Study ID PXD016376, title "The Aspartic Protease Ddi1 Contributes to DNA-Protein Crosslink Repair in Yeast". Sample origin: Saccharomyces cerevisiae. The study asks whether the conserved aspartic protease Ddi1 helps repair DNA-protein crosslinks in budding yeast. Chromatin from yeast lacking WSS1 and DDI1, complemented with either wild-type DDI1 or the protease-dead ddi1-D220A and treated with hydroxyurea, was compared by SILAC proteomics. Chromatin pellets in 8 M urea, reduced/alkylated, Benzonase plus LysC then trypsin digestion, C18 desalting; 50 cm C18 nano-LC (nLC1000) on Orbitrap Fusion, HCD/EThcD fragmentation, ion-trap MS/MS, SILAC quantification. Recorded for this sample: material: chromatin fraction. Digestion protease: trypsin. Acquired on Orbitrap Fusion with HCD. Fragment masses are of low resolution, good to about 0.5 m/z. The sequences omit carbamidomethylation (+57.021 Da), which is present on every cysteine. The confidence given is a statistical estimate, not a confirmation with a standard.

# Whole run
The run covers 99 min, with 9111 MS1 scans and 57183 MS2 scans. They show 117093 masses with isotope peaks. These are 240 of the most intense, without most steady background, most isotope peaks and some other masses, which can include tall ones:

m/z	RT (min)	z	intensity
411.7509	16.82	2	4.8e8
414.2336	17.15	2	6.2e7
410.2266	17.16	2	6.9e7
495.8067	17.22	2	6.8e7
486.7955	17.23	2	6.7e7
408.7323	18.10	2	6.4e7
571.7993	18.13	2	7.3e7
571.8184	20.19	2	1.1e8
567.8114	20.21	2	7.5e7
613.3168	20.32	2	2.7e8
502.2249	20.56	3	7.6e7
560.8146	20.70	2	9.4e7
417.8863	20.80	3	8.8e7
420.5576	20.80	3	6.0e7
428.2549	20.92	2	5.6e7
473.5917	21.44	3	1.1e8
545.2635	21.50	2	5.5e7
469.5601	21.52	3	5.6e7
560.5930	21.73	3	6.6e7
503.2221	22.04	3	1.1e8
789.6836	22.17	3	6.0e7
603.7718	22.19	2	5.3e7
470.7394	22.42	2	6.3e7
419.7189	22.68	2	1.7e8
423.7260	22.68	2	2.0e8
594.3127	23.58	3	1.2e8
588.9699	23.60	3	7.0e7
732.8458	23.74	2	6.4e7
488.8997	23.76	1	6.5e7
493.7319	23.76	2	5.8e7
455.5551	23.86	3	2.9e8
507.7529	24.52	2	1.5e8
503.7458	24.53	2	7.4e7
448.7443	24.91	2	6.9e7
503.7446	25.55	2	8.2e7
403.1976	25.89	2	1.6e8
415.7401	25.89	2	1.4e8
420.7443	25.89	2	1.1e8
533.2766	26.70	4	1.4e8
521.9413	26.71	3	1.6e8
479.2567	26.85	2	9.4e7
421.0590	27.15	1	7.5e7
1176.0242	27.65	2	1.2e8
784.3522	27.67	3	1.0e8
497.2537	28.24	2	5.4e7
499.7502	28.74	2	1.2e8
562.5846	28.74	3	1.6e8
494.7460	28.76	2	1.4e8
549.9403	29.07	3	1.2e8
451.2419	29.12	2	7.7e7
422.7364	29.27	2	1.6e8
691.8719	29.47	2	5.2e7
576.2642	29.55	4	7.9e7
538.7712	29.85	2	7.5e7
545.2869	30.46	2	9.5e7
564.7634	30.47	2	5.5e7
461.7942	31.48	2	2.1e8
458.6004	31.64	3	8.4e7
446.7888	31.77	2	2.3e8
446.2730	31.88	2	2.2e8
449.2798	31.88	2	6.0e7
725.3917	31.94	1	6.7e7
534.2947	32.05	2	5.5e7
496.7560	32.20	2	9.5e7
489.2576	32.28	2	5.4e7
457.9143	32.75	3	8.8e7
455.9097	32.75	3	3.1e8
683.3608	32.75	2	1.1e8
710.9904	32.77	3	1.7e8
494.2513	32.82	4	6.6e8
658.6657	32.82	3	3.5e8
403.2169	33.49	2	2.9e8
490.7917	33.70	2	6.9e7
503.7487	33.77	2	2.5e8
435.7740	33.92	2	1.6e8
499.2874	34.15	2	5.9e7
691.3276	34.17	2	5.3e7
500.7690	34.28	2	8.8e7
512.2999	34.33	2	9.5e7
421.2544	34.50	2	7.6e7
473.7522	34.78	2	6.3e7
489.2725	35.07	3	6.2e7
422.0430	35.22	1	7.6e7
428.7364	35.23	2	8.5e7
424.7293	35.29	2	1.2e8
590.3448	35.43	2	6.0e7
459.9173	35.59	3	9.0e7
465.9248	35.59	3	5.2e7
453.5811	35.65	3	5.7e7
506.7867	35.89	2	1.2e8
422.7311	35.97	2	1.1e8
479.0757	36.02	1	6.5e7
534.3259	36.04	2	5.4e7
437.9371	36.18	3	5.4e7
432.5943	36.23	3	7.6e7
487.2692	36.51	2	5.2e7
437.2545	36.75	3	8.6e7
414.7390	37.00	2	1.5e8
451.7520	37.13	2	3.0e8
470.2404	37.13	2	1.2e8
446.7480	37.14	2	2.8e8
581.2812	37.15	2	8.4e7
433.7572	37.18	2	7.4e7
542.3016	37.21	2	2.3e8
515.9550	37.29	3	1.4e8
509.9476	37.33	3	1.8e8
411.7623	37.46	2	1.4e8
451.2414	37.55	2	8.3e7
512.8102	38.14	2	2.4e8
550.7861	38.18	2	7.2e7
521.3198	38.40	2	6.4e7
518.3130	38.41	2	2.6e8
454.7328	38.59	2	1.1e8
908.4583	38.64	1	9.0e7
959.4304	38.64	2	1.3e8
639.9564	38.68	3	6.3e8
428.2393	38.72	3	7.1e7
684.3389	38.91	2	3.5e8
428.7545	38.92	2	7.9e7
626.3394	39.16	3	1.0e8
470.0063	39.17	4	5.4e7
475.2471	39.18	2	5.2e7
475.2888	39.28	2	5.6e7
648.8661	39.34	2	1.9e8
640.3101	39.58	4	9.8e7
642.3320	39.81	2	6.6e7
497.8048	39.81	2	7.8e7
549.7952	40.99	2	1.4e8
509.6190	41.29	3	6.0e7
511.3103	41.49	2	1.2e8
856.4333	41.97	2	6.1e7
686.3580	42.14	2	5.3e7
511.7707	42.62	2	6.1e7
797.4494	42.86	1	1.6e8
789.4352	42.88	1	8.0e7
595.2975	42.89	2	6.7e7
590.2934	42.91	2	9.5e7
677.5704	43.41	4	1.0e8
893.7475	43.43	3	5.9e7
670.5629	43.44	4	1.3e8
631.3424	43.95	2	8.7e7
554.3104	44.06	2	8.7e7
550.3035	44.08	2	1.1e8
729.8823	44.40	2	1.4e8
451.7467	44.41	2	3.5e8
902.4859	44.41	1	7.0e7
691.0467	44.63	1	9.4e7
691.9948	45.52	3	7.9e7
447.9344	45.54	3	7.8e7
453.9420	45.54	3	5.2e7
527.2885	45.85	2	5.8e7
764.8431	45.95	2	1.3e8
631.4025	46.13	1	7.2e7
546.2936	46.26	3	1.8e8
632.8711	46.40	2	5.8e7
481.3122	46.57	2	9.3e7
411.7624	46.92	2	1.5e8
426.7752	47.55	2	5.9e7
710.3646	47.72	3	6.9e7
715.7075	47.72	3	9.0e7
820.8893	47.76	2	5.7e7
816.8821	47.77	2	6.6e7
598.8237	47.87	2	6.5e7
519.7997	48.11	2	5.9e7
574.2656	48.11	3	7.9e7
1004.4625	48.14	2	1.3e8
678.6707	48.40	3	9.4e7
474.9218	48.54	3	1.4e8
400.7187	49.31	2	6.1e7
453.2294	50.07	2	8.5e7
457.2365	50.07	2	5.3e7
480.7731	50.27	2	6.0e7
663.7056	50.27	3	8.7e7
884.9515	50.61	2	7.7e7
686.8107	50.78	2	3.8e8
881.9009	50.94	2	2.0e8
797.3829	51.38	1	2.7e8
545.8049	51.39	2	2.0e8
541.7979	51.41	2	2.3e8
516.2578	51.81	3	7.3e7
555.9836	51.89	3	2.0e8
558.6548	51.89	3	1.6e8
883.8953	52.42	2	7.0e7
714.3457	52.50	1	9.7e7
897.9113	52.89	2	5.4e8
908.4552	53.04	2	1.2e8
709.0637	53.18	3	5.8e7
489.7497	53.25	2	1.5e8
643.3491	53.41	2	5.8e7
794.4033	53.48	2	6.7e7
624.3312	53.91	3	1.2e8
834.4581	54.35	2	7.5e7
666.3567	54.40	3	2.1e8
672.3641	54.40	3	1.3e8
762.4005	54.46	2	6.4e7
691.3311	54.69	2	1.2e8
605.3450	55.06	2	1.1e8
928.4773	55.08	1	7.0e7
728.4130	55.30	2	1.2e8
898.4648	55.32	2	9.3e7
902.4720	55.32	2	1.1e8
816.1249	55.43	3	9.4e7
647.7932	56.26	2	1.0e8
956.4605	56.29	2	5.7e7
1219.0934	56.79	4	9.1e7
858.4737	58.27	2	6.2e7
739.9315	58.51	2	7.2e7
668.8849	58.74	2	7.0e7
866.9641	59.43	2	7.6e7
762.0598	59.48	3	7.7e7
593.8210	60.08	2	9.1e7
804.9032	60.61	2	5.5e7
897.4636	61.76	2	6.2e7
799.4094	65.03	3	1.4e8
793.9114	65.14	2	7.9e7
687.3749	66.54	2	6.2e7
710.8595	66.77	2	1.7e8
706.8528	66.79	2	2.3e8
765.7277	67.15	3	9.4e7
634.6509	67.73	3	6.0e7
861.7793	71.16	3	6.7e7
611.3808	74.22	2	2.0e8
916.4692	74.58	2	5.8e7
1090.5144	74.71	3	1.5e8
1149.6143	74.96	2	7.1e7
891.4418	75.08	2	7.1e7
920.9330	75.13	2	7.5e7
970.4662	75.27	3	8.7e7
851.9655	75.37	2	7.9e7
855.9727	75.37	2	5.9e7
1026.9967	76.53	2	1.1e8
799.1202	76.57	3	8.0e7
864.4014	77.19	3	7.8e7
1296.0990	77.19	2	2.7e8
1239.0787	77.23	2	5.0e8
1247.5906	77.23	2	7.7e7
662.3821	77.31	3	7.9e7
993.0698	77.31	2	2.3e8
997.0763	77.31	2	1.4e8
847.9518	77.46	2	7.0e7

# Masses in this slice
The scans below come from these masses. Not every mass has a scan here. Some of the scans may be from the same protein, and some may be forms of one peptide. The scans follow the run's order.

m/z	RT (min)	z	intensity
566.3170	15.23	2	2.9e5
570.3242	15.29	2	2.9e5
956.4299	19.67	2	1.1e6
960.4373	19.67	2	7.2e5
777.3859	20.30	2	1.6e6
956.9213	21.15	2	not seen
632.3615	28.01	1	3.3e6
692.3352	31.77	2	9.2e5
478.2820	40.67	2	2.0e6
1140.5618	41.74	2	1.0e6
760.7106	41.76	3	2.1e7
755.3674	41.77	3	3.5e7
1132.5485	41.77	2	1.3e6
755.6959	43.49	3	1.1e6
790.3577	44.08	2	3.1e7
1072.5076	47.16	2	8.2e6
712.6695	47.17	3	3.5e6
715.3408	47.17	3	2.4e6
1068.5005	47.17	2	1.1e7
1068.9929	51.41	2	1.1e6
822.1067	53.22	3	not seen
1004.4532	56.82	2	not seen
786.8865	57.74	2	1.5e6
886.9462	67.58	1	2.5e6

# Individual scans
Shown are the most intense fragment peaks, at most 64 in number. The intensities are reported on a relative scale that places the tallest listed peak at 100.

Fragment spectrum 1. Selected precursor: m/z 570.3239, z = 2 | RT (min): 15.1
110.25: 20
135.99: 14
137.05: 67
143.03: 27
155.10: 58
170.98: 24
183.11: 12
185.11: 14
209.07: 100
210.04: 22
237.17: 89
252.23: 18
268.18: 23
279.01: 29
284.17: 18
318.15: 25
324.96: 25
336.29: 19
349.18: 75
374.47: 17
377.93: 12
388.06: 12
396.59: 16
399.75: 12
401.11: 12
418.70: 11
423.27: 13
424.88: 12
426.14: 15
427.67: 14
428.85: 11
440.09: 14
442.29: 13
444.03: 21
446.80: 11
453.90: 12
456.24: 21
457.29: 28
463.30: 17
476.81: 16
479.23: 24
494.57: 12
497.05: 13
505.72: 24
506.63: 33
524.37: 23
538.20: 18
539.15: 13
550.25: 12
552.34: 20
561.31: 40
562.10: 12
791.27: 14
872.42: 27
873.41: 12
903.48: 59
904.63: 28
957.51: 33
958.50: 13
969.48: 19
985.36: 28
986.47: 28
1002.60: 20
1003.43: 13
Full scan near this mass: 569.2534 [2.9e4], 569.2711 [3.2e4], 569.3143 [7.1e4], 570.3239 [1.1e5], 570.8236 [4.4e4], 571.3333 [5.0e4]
Peak identities: y1 155.10 | y2 252.23 | y3 349.18 | y4 463.30 | y8 903.48 | y9 1002.60 | b2 237.17 | b3 336.29 | y1-H2O 137.05 | b3-H2O 318.15 | a2 209.07 | precursor-H2O^2 561.31 | y8 13C 904.63 | y9 13C 1003.43
Suggested sequence: HVVNVQNPPK[Label:13C(6)15N(2)]
Assignment confidence: near certain, 99%
From: Increased sodium tolerance protein 2 (IST2, P38250)

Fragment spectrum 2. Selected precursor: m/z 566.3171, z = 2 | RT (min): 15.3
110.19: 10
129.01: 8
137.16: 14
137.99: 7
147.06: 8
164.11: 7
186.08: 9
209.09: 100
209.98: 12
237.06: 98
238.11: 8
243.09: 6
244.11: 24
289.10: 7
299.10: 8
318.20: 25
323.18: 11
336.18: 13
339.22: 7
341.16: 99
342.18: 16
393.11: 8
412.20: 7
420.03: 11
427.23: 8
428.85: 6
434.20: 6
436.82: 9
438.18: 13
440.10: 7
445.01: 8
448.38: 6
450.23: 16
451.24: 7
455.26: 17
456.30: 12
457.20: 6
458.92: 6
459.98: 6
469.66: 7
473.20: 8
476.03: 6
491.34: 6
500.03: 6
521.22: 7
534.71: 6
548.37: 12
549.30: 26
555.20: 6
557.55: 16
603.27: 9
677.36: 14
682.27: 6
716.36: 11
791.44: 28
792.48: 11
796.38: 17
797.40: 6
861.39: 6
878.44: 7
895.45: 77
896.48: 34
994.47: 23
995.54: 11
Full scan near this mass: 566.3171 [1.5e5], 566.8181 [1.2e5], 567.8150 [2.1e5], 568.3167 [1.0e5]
Relative to scan 1, the neutral mass is about 8.01 Da lighter. Recurring here: that scan's b2 and b3. Moved by the same mass: scan 1's y1 to 147.06, y2 to 244.11, y3 to 341.16, y4 to 455.26, y8 to 895.45.
Peak identities: y1 147.06 | y2 244.11 | y3 341.16 | y4 455.26 | y6 682.27 | y7 796.38 | y8 895.45 | y8^2 448.38 | y9 994.47 | b2 237.06 | b3 336.18 | b4 450.23 | b5 549.30 | b6 677.36 | b7 791.44 | y1-H2O 129.01 | y3-H2O 323.18 | y4-NH3 438.18 | y8-NH3 878.44 | b3-H2O 318.20 | a2 209.09 | precursor-H2O^2 557.55 | b4 13C 451.24 | b7 13C 792.48 | y7 13C 797.40 | y8 13C 896.48 | y9 13C 995.54
Suggested sequence: HVVNVQNPPK
Assignment confidence: near certain, 99%
From: Increased sodium tolerance protein 2 (IST2, P38250)

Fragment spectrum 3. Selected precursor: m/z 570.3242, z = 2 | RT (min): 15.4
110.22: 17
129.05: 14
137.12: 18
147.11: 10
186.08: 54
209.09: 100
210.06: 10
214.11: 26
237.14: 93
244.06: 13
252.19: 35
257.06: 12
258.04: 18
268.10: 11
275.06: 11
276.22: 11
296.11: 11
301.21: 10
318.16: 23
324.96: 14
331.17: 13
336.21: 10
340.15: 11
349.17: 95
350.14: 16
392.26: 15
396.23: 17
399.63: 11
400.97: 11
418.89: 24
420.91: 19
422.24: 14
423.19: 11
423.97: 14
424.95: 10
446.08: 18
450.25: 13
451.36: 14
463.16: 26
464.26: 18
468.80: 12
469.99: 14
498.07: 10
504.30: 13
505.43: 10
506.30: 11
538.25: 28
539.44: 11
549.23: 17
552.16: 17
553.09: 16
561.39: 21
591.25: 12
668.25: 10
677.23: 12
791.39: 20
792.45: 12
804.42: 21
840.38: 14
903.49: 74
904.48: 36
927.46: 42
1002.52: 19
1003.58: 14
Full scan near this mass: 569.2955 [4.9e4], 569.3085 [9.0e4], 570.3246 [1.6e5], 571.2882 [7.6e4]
The same precursor as scan 1 and at about the same time. The peaks in common include scan 1's b2, b3, y2, y3, y4, y8 and y9.
Peak identities: y2 252.19 | y3 349.17 | y4 463.16 | y5 591.25 | y5^2 296.11 | y7 804.42 | y8 903.49 | y9 1002.52 | b2 237.14 | b3 336.21 | b4 450.25 | b5 549.23 | b7 791.39 | y1-H2O 137.12 | y3-H2O 331.17 | b3-H2O 318.16 | a2 209.09 | a4 422.24 | precursor-H2O^2 561.39 | y3 13C 350.14 | b7 13C 792.45 | y8 13C 904.48 | y9 13C 1003.58
Suggested sequence: HVVNVQNPPK[Label:13C(6)15N(2)]
Assignment confidence: near certain, 99%
From: Increased sodium tolerance protein 2 (IST2, P38250)

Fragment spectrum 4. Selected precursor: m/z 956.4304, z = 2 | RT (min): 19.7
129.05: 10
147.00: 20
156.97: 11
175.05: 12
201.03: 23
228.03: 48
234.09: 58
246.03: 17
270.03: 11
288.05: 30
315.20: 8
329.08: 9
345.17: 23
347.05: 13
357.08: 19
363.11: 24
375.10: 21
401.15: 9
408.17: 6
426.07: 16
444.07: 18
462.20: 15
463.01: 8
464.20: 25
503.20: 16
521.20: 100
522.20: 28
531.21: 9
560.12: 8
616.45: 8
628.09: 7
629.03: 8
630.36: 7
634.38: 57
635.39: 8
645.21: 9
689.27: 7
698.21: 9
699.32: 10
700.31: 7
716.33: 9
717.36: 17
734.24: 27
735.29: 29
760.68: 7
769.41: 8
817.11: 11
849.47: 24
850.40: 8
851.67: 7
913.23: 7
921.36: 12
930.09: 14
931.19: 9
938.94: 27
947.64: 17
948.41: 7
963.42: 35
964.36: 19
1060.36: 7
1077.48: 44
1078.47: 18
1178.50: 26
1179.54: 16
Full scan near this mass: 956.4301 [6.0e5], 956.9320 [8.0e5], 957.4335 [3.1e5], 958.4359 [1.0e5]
Peak identities: y2 234.09 | y3 363.11 | y4 464.20 | y5 521.20 | y6 634.38 | y7 735.29 | y8 849.47 | y9 963.42 | y10 1077.48 | y11 1178.50 | y15^2 769.41 | b2 175.05 | b3 246.03 | b4 375.10 | b5 462.20 | b8 734.24 | y1-H2O 129.05 | y3-H2O 345.17 | y5-H2O 503.20 | y10-NH3 1060.36 | b2-H2O 156.97 | b3-H2O 228.03 | b4-H2O 357.08 | b5-H2O 444.07 | b6-H2O 531.21 | b7-H2O 645.21 | b8-H2O 716.33 | a4 347.05 | a10 921.36 | a2 or y1 147.00 | y7-H2O or b8-NH3 717.36 | precursor-H2O^2 947.64 | y5 13C 522.20 | y6 13C 635.39 | y8 13C 850.40 | y9 13C 964.36 | y10 13C 1078.47 | y11 13C 1179.54
Suggested sequence: SSAESSNATNNNTLGTESK
Assignment confidence: near certain, 99%
From: Increased sodium tolerance protein 2 (IST2, P38250)

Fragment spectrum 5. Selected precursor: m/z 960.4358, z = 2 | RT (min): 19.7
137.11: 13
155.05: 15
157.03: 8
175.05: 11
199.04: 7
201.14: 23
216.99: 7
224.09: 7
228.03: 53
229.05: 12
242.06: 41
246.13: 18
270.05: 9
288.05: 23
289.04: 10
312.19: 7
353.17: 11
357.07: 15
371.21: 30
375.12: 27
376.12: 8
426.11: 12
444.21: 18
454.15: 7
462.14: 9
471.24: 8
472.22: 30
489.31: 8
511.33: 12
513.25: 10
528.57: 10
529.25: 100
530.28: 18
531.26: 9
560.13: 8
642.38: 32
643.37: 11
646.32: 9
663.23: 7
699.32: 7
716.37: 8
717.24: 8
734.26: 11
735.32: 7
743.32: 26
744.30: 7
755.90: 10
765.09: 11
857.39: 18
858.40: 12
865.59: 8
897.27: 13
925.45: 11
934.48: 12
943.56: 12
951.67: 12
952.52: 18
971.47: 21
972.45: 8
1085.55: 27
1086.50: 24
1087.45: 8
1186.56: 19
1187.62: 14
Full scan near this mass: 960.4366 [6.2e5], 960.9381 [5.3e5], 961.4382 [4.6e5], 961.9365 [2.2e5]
Compared with scan 4, this peptide measures about 8.01 Da heavier. The peaks in common include scan 4's b2, b3, b4, b5 and b8. Shifted by that mass: scan 4's y2 to 242.06, y3 to 371.21, y4 to 472.22, y5 to 529.25, y6 to 642.38.
Peak identities: y1 155.05 | y2 242.06 | y3 371.21 | y4 472.22 | y5 529.25 | y6 642.38 | y7 743.32 | y8 857.39 | y9 971.47 | y10 1085.55 | y11 1186.56 | b2 175.05 | b3 246.13 | b4 375.12 | b5 462.14 | b7 663.23 | b8 734.26 | y1-H2O 137.11 | y2-H2O 224.09 | y3-H2O 353.17 | y4-H2O 454.15 | b2-H2O 157.03 | b3-H2O 228.03 | b4-H2O 357.07 | b5-H2O 444.21 | b8-H2O 716.37 | b8-NH3 717.24 | precursor-H2O^2 951.67 | b4 13C 376.12 | y5 13C 530.28 | y6 13C 643.37 | y7 13C 744.30 | y8 13C 858.40 | y9 13C 972.45 | y11 13C 1187.62
Suggested sequence: SSAESSNATNNNTLGTESK[Label:13C(6)15N(2)]
Assignment confidence: near certain, 99%
From: Increased sodium tolerance protein 2 (IST2, P38250)

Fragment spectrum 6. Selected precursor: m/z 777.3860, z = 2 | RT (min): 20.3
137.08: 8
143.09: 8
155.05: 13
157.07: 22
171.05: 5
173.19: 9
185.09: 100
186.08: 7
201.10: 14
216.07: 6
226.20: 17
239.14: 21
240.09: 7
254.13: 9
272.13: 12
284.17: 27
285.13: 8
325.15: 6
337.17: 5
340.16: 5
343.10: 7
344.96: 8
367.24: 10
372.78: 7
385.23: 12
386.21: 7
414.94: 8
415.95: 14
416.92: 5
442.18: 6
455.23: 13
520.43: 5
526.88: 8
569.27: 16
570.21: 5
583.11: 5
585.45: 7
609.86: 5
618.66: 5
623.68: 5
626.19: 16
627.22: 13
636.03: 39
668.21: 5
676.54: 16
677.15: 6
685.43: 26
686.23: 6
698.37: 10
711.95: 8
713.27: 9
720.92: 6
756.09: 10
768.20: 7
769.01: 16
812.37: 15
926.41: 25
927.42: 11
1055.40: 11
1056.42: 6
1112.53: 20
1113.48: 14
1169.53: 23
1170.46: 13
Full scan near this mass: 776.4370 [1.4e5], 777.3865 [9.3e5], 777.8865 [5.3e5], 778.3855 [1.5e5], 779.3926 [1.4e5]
Peak identities: y1 155.05 | y2 226.20 | y4 455.23 | y5 569.27 | y6 698.37 | y7 812.37 | y8 926.41 | y9 1055.40 | y10 1112.53 | y11 1169.53 | y11^2 585.45 | y12^2 636.03 | y13^2 685.43 | y14^2 720.92 | b2 185.09 | b3 284.17 | b4 385.23 | b5 442.18 | y1-H2O 137.08 | y3-NH3 337.17 | y14-H2O^2 711.95 | b4-H2O 367.24 | a2 157.07 | y5 13C 570.21 | y8 13C 927.42 | y9 13C 1056.42 | y10 13C 1113.48 | y11 13C 1170.46
Suggested sequence: IAVTGGENNENTQAK[Label:13C(6)15N(2)]
Assignment confidence: near certain, 99%
From: Increased sodium tolerance protein 2 (IST2, P38250)

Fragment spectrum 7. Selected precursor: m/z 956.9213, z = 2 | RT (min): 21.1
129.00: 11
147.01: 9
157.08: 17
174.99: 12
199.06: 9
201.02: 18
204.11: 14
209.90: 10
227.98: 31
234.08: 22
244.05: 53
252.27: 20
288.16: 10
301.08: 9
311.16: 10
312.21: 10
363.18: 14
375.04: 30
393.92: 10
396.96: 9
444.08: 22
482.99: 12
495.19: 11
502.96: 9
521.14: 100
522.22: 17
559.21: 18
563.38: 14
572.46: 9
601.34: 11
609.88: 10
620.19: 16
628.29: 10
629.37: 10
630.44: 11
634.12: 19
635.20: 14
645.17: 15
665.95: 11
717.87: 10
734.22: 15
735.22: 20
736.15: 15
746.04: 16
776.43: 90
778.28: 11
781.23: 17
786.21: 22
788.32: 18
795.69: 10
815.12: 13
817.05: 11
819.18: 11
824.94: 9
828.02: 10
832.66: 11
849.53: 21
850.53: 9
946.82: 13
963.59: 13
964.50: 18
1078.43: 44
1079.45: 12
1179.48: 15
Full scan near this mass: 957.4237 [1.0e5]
Peak identities: y2 234.08 | y3 363.18 | y5 521.14 | y7 735.22 | y9 964.50 | y10 1078.43 | y11 1179.48 | b2 174.99 | b4 375.04 | b8 734.22 | y1-H2O 129.00 | b2-H2O 157.08 | b3-H2O 227.98 | b5-H2O 444.08 | b7-H2O 645.17 | y1 or a2 147.01 | y5 13C 522.22 | y10 13C 1079.45
Suggested sequence: SSAESSNATNN[Deamidated]NTLGTESK
Assignment confidence: toss-up, 40%
Runners-up: SSAESSNATNNN[Deamidated]TLGTESK [long shot, 30%]; SSAESSNATN[Deamidated]NNTLGTESK [long shot, 25%]
Positional isomers that this scan does not fully resolve.
From: Increased sodium tolerance protein 2 (IST2, P38250)

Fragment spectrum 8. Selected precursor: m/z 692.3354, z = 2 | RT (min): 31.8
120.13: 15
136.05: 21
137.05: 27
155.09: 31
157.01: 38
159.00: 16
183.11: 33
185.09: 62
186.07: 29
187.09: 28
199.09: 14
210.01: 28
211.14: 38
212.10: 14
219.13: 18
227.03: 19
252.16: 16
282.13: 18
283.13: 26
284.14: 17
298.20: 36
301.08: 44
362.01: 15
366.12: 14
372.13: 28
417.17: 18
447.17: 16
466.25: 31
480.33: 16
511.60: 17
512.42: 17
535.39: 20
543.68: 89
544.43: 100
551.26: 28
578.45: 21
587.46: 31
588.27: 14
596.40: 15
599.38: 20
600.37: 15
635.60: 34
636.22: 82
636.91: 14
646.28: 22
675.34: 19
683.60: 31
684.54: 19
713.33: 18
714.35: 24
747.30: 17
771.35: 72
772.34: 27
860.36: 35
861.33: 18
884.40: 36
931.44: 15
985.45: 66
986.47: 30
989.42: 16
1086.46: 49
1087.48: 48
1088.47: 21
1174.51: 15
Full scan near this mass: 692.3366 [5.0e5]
Peak identities: y1 155.09 | y2 284.14 | y5 599.38 | y6 713.33 | y7 860.36 | y8 989.42 | y9 1086.46 | y9^2 543.68 | y10^2 587.46 | y11^2 636.22 | b2 211.14 | b3 298.20 | y1-H2O 137.05 | a2 183.11 | precursor-H2O^2 683.60 | imm(F) 120.13 | y7 13C 861.33
Suggested sequence: IPSPEFNSNNEK[Label:13C(6)15N(2)]
Assignment confidence: near certain, 99%
From: Increased sodium tolerance protein 2 (IST2, P38250)

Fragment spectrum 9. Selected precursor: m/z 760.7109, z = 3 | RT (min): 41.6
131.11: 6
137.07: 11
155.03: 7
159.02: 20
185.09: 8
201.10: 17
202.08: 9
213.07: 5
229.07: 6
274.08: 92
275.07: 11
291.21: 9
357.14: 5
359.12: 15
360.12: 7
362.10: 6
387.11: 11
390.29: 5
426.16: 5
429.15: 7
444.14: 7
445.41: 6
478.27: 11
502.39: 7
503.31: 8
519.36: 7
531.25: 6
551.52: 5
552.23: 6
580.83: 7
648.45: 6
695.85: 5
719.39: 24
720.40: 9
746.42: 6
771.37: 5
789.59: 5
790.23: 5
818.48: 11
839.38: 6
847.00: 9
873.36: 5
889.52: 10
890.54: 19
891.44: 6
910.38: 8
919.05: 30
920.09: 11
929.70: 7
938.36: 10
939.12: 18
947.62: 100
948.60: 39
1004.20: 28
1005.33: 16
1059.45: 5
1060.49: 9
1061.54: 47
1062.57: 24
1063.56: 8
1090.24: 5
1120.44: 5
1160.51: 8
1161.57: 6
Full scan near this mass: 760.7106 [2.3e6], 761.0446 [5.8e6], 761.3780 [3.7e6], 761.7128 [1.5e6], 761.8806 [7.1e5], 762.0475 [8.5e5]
Peak identities: y1 155.03 | y2 291.21 | y3 390.29 | y4 519.36 | y5 648.45 | y6 719.39 | y7 818.48 | y8 889.52 | y8^2 445.41 | y10 1061.54 | y10^2 531.25 | y11 1160.51 | y11^2 580.83 | y13^2 695.85 | y14^2 746.42 | y16^2 847.00 | y17^2 890.54 | y18^2 919.05 | y19^2 947.62 | y20^2 1004.20 | y22^2 1090.24 | b2 159.02 | b3 274.08 | b4 387.11 | b5 444.14 | b12 1120.44 | y1-H2O 137.07 | y4-NH3 502.39 | b5-H2O 426.16 | b9-H2O 771.37 | b10-NH3 873.36 | a2 131.11 | a4 359.12 | y6 13C 720.40 | y10 13C 1062.57 | y11 13C 1161.57
Suggested sequence: TGDLGGSNSTTEVGDAVAEEVK[Label:13C(6)15N(2)]K[Label:13C(6)15N(2)]
Assignment confidence: near certain, 99%
From: 3-isopropylmalate dehydrogenase (LEU2, P04173)

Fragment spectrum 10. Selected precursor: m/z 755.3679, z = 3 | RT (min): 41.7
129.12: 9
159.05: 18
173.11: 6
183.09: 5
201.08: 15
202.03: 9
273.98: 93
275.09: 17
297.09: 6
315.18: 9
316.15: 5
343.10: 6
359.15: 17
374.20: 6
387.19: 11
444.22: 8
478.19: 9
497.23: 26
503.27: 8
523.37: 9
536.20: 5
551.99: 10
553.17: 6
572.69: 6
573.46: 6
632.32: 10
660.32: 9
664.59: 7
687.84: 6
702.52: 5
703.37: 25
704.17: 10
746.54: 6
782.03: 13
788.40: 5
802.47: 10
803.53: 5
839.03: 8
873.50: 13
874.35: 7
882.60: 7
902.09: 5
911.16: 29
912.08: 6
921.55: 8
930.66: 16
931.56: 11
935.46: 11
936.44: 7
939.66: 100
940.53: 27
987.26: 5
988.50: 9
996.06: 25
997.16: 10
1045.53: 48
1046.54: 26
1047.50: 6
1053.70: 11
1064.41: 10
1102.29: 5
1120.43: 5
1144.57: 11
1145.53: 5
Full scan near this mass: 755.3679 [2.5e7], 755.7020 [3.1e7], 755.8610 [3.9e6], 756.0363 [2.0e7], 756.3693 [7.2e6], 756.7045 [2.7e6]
Relative to scan 9, this peptide measures about 16.03 Da lighter. The peaks in common include scan 9's b2, b3, b4, b5 and b12. Shifted by that mass: that scan's y3 to 374.20, y4 to 503.27, y5 to 632.32, y6 to 703.37, y7 to 802.47.
Peak identities: y3 374.20 | y4 503.27 | y5 632.32 | y6 703.37 | y7 802.47 | y8 873.50 | y9 988.50 | y10 1045.53 | y10^2 523.37 | y11 1144.57 | y11^2 572.69 | y15^2 782.03 | y16^2 839.03 | y17^2 882.60 | y18^2 911.16 | y19^2 939.66 | y20^2 996.06 | y21^2 1053.70 | b2 159.05 | b3 273.98 | b4 387.19 | b5 444.22 | b12 1120.43 | y1-H2O 129.12 | y18-H2O^2 902.09 | y19-H2O^2 930.66 | a4 359.15 | y7 13C 803.53 | y8 13C 874.35 | y10 13C 1046.54 | y11 13C 1145.53
Suggested sequence: TGDLGGSNSTTEVGDAVAEEVKK
Assignment confidence: near certain, 99%
From: 3-isopropylmalate dehydrogenase (LEU2, P04173)

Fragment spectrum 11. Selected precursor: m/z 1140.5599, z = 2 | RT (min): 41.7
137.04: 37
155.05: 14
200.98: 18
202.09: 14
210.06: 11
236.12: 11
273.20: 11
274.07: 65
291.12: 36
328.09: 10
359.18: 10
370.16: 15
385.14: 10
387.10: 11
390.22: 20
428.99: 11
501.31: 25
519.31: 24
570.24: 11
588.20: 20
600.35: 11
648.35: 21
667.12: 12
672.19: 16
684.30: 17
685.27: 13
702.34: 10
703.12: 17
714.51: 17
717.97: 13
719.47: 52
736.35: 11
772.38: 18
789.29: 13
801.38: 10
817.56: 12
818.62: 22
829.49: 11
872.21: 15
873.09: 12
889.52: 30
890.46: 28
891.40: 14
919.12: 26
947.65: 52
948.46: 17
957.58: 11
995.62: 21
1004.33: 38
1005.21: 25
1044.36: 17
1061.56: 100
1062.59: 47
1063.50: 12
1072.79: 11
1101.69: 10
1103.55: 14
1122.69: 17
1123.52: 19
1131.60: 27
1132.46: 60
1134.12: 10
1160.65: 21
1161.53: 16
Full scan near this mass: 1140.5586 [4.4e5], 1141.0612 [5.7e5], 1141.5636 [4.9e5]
Same neutral mass as scan 9, in a different charge state and at about the same time. The peaks in common include that scan's y5, y6, y8, y10, y11, y18^2, y19^2 and y20^2.
Peak identities: y1 155.05 | y2 291.12 | y3 390.22 | y4 519.31 | y5 648.35 | y6 719.47 | y8 889.52 | y10 1061.56 | y11 1160.65 | y18^2 919.12 | y19^2 947.65 | y20^2 1004.33 | b3 274.07 | b4 387.10 | b7 588.20 | b9 789.29 | y1-H2O 137.04 | y2-H2O 273.20 | b7-H2O 570.24 | b8-H2O 684.30 | b9-NH3 772.38 | a4 359.18 | y4-H2O or b6 501.31 | b8 or y6-NH3 702.34 | precursor-H2O^2 1131.60 | precursor-NH3^2 1132.46 | y10 13C 1062.59 | y11 13C 1161.53
Suggested sequence: TGDLGGSNSTTEVGDAVAEEVK[Label:13C(6)15N(2)]K[Label:13C(6)15N(2)]
Assignment confidence: near certain, 99%
From: 3-isopropylmalate dehydrogenase (LEU2, P04173)

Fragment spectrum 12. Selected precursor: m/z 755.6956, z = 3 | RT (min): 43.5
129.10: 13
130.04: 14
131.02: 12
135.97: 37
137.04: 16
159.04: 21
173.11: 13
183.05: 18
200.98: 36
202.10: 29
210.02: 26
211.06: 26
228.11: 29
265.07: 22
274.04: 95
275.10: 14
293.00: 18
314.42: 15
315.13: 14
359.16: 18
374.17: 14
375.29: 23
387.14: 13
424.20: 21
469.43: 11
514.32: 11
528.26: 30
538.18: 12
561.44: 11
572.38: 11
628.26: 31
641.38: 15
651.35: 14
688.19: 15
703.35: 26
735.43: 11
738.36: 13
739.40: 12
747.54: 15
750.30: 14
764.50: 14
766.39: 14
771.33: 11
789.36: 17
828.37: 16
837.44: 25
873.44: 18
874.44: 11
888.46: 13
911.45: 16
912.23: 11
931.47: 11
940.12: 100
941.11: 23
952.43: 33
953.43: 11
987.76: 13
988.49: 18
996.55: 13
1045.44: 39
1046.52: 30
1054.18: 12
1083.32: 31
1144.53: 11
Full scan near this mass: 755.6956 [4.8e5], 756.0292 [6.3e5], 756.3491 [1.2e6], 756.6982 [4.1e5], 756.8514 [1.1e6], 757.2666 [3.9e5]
Against scan 10, the neutral mass is about 0.98 Da heavier. The peaks in common include scan 10's y8, y9, y10, y11, y18^2, y19^2, y20^2 and y21^2.
Peak identities: y3 374.17 | y6 703.35 | y8 873.44 | y9 988.49 | y10 1045.44 | y11 1144.53 | y14^2 738.36 | y18^2 911.45 | y19^2 940.12 | y20^2 996.55 | y21^2 1054.18 | b2 159.04 | b3 274.04 | b4 387.14 | b12^2 561.44 | y1-H2O 129.10 | y1-NH3 130.04 | y12-H2O^2 628.26 | a4 359.16 | y8 13C 874.44 | y10 13C 1046.52
Suggested sequence: TGDLGGSN[Deamidated]STTEVGDAVAEEVKK
Assignment confidence: very likely, 85%
Runners-up: other [long shot, 15%]
From: 3-isopropylmalate dehydrogenase (LEU2, P04173)

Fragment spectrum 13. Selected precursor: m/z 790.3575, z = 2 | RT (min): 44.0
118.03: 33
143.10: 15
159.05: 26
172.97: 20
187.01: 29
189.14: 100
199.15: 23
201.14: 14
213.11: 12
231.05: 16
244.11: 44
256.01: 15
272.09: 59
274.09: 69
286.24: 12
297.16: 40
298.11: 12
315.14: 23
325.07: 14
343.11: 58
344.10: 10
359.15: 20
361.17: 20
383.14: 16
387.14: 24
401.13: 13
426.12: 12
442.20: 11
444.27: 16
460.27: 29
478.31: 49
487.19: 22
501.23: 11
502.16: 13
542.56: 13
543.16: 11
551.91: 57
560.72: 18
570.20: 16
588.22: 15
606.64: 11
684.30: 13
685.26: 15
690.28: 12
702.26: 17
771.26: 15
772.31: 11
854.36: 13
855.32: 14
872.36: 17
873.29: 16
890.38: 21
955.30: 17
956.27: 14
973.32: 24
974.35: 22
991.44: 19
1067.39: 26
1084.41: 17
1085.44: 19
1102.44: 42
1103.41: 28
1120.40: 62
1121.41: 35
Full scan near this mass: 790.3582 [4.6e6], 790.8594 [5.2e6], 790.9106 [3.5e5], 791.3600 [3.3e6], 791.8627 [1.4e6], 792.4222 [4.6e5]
Against scan 10, this peptide measures about 684.38 Da lighter. The peaks in common include scan 10's b2, b3, b4, b5 and b12. Shifted by that mass: scan 10's y7 to 118.03 (y1 here), y8 to 189.14 (y2 here), y10 to 361.17 (y4 here), y11 to 460.27 (y5 here).
Peak identities: y1 118.03 | y2 189.14 | y4 361.17 | y5 460.27 | y7 690.28 | b2 159.05 | b3 274.09 | b4 387.14 | b5 444.27 | b6 501.23 | b7 588.22 | b8 702.26 | b10 890.38 | b11 991.44 | b12 1120.40 | y4-H2O 343.11 | y5-H2O 442.20 | b3-H2O 256.01 | b5-H2O 426.12 | b7-H2O 570.20 | b8-H2O 684.30 | b8-NH3 685.26 | b9-H2O 771.26 | b10-H2O 872.36 | b11-H2O 973.32 | b12-H2O 1102.44 | a4 359.15 | b12 13C 1121.41
Suggested sequence: TGDLGGSNSTTEVGDAV
Assignment confidence: near certain, 99%
From: 3-isopropylmalate dehydrogenase (LEU2, P04173)

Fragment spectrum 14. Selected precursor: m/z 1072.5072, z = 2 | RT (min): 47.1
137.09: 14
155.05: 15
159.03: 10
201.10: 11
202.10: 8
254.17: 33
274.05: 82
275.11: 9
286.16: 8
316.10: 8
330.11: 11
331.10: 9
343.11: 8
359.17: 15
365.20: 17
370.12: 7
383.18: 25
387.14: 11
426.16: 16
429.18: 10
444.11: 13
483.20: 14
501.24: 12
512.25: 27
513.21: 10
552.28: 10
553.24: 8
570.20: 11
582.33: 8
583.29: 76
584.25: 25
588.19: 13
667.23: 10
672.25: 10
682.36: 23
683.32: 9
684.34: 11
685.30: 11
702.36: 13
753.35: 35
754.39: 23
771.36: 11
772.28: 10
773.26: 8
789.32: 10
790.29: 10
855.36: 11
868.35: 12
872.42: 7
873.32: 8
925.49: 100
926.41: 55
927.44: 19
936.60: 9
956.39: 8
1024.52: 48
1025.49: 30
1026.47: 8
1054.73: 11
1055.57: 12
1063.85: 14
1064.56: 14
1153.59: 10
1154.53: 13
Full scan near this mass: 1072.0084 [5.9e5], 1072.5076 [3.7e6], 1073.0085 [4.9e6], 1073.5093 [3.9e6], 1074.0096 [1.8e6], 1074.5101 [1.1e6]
Compared with scan 11, the neutral mass is about 136.11 Da lighter. Shared peaks include scan 11's b3, b4, b7, b9 and y1. Shifted by that mass: that scan's y3 to 254.17 (y2 here), y4 to 383.18 (y3 here), y5 to 512.25 (y4 here), y6 to 583.29 (y5 here), y8 to 753.35 (y7 here).
Peak identities: y1 155.05 | y2 254.17 | y3 383.18 | y4 512.25 | y5 583.29 | y6 682.36 | y7 753.35 | y8 868.35 | y9 925.49 | y10 1024.52 | y11 1153.59 | b2 159.03 | b3 274.05 | b4 387.14 | b5 444.11 | b6 501.24 | b7 588.19 | b8 702.36 | b9 789.32 | y1-H2O 137.09 | y3-H2O 365.20 | b4-NH3 370.12 | b5-H2O 426.16 | b6-H2O 483.20 | b7-H2O 570.20 | b8-H2O 684.34 | b9-H2O 771.36 | b10-H2O 872.42 | b10-NH3 873.32 | a4 359.17 | y4 13C 513.21 | y5 13C 584.25 | y6 13C 683.32 | y9 13C 926.41 | y10 13C 1025.49
Suggested sequence: TGDLGGSNSTTEVGDAVAEEVK[Label:13C(6)15N(2)]
Assignment confidence: near certain, 99%
From: 3-isopropylmalate dehydrogenase (LEU2, P04173)

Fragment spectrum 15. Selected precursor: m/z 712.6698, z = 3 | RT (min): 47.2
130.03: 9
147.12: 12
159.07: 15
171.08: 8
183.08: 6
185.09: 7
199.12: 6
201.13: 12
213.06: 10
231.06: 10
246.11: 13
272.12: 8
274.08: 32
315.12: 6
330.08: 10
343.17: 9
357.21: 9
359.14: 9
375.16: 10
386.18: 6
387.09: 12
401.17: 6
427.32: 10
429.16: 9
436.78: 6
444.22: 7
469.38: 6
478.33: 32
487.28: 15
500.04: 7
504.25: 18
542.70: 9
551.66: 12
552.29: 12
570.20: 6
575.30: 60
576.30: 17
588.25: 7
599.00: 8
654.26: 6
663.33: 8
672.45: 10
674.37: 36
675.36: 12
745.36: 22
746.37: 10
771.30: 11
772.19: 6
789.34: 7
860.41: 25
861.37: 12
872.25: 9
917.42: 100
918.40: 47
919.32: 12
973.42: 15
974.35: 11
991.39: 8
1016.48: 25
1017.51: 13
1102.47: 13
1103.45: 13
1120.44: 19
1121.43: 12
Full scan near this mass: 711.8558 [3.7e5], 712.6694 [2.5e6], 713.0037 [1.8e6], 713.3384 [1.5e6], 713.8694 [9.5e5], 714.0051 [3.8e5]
Compared with scan 14, this peptide measures about 8.01 Da lighter. The peaks in common include scan 14's b2, b3, b4, b5, b7 and b9. Moved by the same mass: that scan's y1 to 147.12, y3 to 375.16, y4 to 504.25, y5 to 575.30, y6 to 674.37.
Peak identities: y1 147.12 | y3 375.16 | y4 504.25 | y5 575.30 | y6 674.37 | y7 745.36 | y8 860.41 | y9 917.42 | y10 1016.48 | b2 159.07 | b3 274.08 | b4 387.09 | b5 444.22 | b7 588.25 | b9 789.34 | b11 991.39 | b12 1120.44 | y1-NH3 130.03 | y3-H2O 357.21 | b7-H2O 570.20 | b9-H2O 771.30 | b11-H2O 973.42 | b12-H2O 1102.47 | a4 359.14 | y2 or a3 246.11 | b11-H2O^2 or y4-NH3 487.28 | b10-H2O or b19-H2O^2 872.25 | y5 13C 576.30 | y6 13C 675.36 | y7 13C 746.37 | b9-H2O 13C 772.19 | y8 13C 861.37 | y9 13C 918.40 | b11-H2O 13C 974.35 | y10 13C 1017.51 | b12 13C 1121.43
Suggested sequence: TGDLGGSNSTTEVGDAVAEEVK
Assignment confidence: near certain, 99%
From: 3-isopropylmalate dehydrogenase (LEU2, P04173)

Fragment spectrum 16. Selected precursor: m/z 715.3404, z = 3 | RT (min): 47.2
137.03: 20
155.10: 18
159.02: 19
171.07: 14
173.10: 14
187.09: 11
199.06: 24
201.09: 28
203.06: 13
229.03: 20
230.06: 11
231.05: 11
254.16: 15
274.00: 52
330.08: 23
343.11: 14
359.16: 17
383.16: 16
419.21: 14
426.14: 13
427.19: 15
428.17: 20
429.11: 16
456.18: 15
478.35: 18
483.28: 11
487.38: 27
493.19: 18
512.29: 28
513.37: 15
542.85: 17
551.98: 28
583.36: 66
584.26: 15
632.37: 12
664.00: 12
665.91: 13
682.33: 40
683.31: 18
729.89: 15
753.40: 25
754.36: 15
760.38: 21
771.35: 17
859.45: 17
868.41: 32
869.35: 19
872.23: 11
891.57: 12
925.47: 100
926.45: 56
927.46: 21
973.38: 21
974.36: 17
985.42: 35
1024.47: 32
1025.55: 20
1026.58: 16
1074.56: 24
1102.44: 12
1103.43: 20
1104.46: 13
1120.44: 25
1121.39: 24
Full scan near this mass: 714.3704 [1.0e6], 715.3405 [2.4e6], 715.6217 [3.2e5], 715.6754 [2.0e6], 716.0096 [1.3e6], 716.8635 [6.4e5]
Same neutral mass as scan 14, at another charge and at about the same time. Recurring here: that scan's y3, y4, y5, y6, y7, y8, y9 and y10.
Peak identities: y1 155.10 | y2 254.16 | y3 383.16 | y4 512.29 | y5 583.36 | y6 682.33 | y7 753.40 | y8 868.41 | y9 925.47 | y10 1024.47 | b2 159.02 | b3 274.00 | b12 1120.44 | b5-H2O 426.14 | b11-H2O 973.38 | b11-H2O^2 487.38 | b12-H2O 1102.44 | a4 359.16 | y5 13C 584.26 | y6 13C 683.31 | y7 13C 754.36 | y8 13C 869.35 | y9 13C 926.45 | b11-H2O 13C 974.36 | y10 13C 1025.55
Suggested sequence: TGDLGGSNSTTEVGDAVAEEVK[Label:13C(6)15N(2)]
Assignment confidence: near certain, 99%
From: 3-isopropylmalate dehydrogenase (LEU2, P04173)

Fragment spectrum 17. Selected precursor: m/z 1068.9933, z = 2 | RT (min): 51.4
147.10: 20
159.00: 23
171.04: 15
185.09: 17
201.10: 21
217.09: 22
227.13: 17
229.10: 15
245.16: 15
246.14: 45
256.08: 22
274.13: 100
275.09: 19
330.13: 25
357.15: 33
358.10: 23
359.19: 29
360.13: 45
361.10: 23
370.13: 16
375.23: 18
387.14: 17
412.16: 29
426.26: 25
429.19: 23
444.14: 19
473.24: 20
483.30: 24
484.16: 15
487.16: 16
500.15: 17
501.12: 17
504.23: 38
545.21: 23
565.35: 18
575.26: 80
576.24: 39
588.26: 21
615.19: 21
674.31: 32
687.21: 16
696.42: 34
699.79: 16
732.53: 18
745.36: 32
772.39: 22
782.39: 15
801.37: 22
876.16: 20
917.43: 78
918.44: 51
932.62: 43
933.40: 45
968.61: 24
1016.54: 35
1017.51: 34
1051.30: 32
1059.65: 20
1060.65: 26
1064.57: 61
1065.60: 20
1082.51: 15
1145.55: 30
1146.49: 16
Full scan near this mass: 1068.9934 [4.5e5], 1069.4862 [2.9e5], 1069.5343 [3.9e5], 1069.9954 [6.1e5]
Compared with scan 15, the neutral mass is about 0.98 Da heavier. Recurring here: scan 15's y1, y3, y4, y5, y6, y7, y9 and y10.
Peak identities: y1 147.10 | y2 246.14 | y3 375.23 | y4 504.23 | y5 575.26 | y6 674.31 | y7 745.36 | y9 917.43 | y10 1016.54 | y11 1145.55 | y18^2 876.16 | y19^2 932.62 | b2 159.00 | b3 274.13 | b4 387.14 | b5 444.14 | b6 501.12 | b7 588.26 | y2-NH3 229.10 | y3-H2O 357.15 | y4-NH3 487.16 | b3-H2O 256.08 | b5-H2O 426.26 | a4 359.19 | a6 473.24 | y5 13C 576.24 | y9 13C 918.44 | y11 13C 1146.49
Suggested sequence: TGDLGGSN[Deamidated]STTEVGDAVAEEVK
Assignment confidence: likely, 80%
Runners-up: other [long shot, 20%]
From: 3-isopropylmalate dehydrogenase (LEU2, P04173), if the peptide is right

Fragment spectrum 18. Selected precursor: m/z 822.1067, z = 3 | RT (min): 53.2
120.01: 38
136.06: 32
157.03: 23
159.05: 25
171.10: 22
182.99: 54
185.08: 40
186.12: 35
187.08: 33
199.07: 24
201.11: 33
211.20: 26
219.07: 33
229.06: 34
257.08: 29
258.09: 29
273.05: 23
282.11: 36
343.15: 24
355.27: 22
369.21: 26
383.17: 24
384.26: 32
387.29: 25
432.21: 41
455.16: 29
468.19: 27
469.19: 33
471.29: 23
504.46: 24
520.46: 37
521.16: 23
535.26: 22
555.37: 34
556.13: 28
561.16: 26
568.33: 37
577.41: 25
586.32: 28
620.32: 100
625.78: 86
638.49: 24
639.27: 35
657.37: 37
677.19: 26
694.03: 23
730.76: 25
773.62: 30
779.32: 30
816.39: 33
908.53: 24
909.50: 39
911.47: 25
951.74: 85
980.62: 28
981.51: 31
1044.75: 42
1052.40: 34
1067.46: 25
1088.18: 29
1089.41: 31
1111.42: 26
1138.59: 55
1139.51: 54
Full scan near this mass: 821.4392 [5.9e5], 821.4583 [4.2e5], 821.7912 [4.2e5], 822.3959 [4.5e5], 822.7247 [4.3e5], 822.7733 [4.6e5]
Peak identities: y18^2 951.74 | y19^2 1044.75 | y20^2 1088.18 | y21^2 1138.59 | b9 909.50 | b14^2 730.76 | b2-H2O 171.10 | y5 or a5 535.26 | precursor-H2O^3 816.39 | imm(W) 159.05
Suggested sequence: STTSWSTASVR[Label:13C(6)15N(4)]PSTLDIEPIAVK[Label:13C(6)15N(2)]
Assignment confidence: toss-up, 55%
Runners-up: other [toss-up, 45%]
From: Ribosome biogenesis protein NOP53 (NOP53, Q12080), if the peptide is right

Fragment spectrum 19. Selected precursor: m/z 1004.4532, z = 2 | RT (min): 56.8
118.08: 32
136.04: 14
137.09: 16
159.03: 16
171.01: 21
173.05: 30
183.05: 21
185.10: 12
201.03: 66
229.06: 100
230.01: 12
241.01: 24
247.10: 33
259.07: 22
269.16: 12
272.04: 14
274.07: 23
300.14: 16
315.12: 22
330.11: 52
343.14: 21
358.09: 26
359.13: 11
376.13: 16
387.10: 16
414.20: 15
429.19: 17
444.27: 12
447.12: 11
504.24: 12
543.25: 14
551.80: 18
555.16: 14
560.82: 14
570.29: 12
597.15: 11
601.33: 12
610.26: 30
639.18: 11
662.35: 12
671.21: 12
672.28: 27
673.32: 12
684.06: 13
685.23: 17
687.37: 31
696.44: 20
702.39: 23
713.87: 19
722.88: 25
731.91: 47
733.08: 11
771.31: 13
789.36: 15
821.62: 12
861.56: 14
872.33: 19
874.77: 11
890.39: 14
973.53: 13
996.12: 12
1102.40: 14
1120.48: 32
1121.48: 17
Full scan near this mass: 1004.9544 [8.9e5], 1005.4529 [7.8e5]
Compared with scan 15, the neutral mass is about 128.10 Da lighter. Shared peaks include that scan's b2, b3, b4, b5 and b12. Shifted by that mass: that scan's y3 to 247.10 (y2 here), y4 to 376.13 (y3 here), y5 to 447.12 (y4 here).
Peak identities: y1 118.08 | y2 247.10 | y3 376.13 | y4 447.12 | b2 159.03 | b3 274.07 | b4 387.10 | b5 444.27 | b8 702.39 | b10 890.39 | b12 1120.48 | y4-H2O 429.19 | b7-H2O 570.29 | b8-NH3 685.23 | b10-H2O 872.33 | b12-H2O 1102.40 | b9-H2O or y8-H2O 771.31 | y8 or b9 789.36 | b12 13C 1121.48
Suggested sequence: TGDLGGSNSTTEVGDAVAEEV
Assignment confidence: near certain, 99%
From: 3-isopropylmalate dehydrogenase (LEU2, P04173)

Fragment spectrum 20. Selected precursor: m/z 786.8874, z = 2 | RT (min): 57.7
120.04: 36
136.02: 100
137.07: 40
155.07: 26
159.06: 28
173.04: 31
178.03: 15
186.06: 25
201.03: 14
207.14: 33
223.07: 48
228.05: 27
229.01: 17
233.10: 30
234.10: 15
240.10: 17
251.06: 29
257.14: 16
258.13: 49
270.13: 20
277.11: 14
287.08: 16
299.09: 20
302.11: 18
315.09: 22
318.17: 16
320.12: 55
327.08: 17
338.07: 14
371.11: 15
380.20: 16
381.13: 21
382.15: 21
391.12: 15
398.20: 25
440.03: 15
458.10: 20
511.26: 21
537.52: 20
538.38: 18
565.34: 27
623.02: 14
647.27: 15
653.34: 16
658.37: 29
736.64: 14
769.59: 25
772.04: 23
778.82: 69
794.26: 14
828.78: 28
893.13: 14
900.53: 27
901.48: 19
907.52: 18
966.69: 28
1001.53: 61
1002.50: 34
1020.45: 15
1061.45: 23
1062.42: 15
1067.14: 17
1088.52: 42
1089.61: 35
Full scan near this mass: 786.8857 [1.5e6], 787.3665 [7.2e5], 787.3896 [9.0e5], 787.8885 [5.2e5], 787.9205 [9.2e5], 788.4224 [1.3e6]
Peak identities: y1 155.07 | y2 270.13 | y3 398.20 | y4 511.26 | y5 658.37 | y7 900.53 | y8 1001.53 | y9 1088.52 | b2 251.06 | b3 338.07 | y3-H2O 380.20 | y3-NH3 381.13 | b2-H2O 233.10 | b3-H2O 320.12 | a2 223.07 | precursor-NH3^2 778.82 | imm(F) 120.04 | y7 13C 901.48 | y8 13C 1002.50 | y9 13C 1089.61
Suggested sequence: YSSFSTIEFLQDK[Label:13C(6)15N(2)]
Assignment confidence: near certain, 99%
From: Increased sodium tolerance protein 2 (IST2, P38250)

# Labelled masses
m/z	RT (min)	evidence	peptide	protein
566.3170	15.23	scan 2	HVVNVQNPPK	IST2
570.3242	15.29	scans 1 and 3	HVVNVQNPPK[Label:13C(6)15N(2)]	IST2
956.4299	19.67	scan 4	SSAESSNATNNNTLGTESK	IST2
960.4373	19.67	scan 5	SSAESSNATNNNTLGTESK[Label:13C(6)15N(2)]	IST2
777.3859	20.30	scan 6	IAVTGGENNENTQAK[Label:13C(6)15N(2)]	IST2
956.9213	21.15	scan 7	SSAESSNATNN[Deamidated]NTLGTESK (site uncertain)	IST2
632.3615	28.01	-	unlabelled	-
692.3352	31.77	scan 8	IPSPEFNSNNEK[Label:13C(6)15N(2)]	IST2
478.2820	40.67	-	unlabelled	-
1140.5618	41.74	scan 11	TGDLGGSNSTTEVGDAVAEEVK[Label:13C(6)15N(2)]K[Label:13C(6)15N(2)]	LEU2
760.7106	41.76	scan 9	TGDLGGSNSTTEVGDAVAEEVK[Label:13C(6)15N(2)]K[Label:13C(6)15N(2)]	LEU2
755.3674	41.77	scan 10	TGDLGGSNSTTEVGDAVAEEVKK	LEU2
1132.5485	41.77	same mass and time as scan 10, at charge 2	TGDLGGSNSTTEVGDAVAEEVKK	LEU2
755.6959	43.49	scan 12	TGDLGGSN[Deamidated]STTEVGDAVAEEVKK	LEU2
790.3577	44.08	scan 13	TGDLGGSNSTTEVGDAV	LEU2
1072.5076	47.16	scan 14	TGDLGGSNSTTEVGDAVAEEVK[Label:13C(6)15N(2)]	LEU2
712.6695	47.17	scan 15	TGDLGGSNSTTEVGDAVAEEVK	LEU2
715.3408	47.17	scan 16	TGDLGGSNSTTEVGDAVAEEVK[Label:13C(6)15N(2)]	LEU2
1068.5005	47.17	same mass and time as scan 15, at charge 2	TGDLGGSNSTTEVGDAVAEEVK	LEU2
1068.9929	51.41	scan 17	TGDLGGSN[Deamidated]STTEVGDAVAEEVK (uncertain)	LEU2, if the peptide is right
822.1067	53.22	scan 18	STTSWSTASVR[Label:13C(6)15N(4)]PSTLDIEPIAVK[Label:13C(6)15N(2)] (uncertain)	NOP53, if the peptide is right
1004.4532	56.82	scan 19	TGDLGGSNSTTEVGDAVAEEV	LEU2
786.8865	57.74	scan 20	YSSFSTIEFLQDK[Label:13C(6)15N(2)]	IST2
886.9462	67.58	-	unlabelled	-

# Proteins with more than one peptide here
- Scans 1, 2, 3, 4, 5, 6, 7, 8 and 20: 5 peptides of Increased sodium tolerance protein 2 (IST2, P38250). These scans cover residues 188-200, 603-612, 619-630, 763-781 and 802-816 of its 946 residues.
- Scans 9, 10, 11, 12, 13, 14, 15, 16 and 19: 4 peptides of 3-isopropylmalate dehydrogenase (LEU2, P04173). These scans cover residues 339-361 of its 364 residues. Scan 17 may belong here too.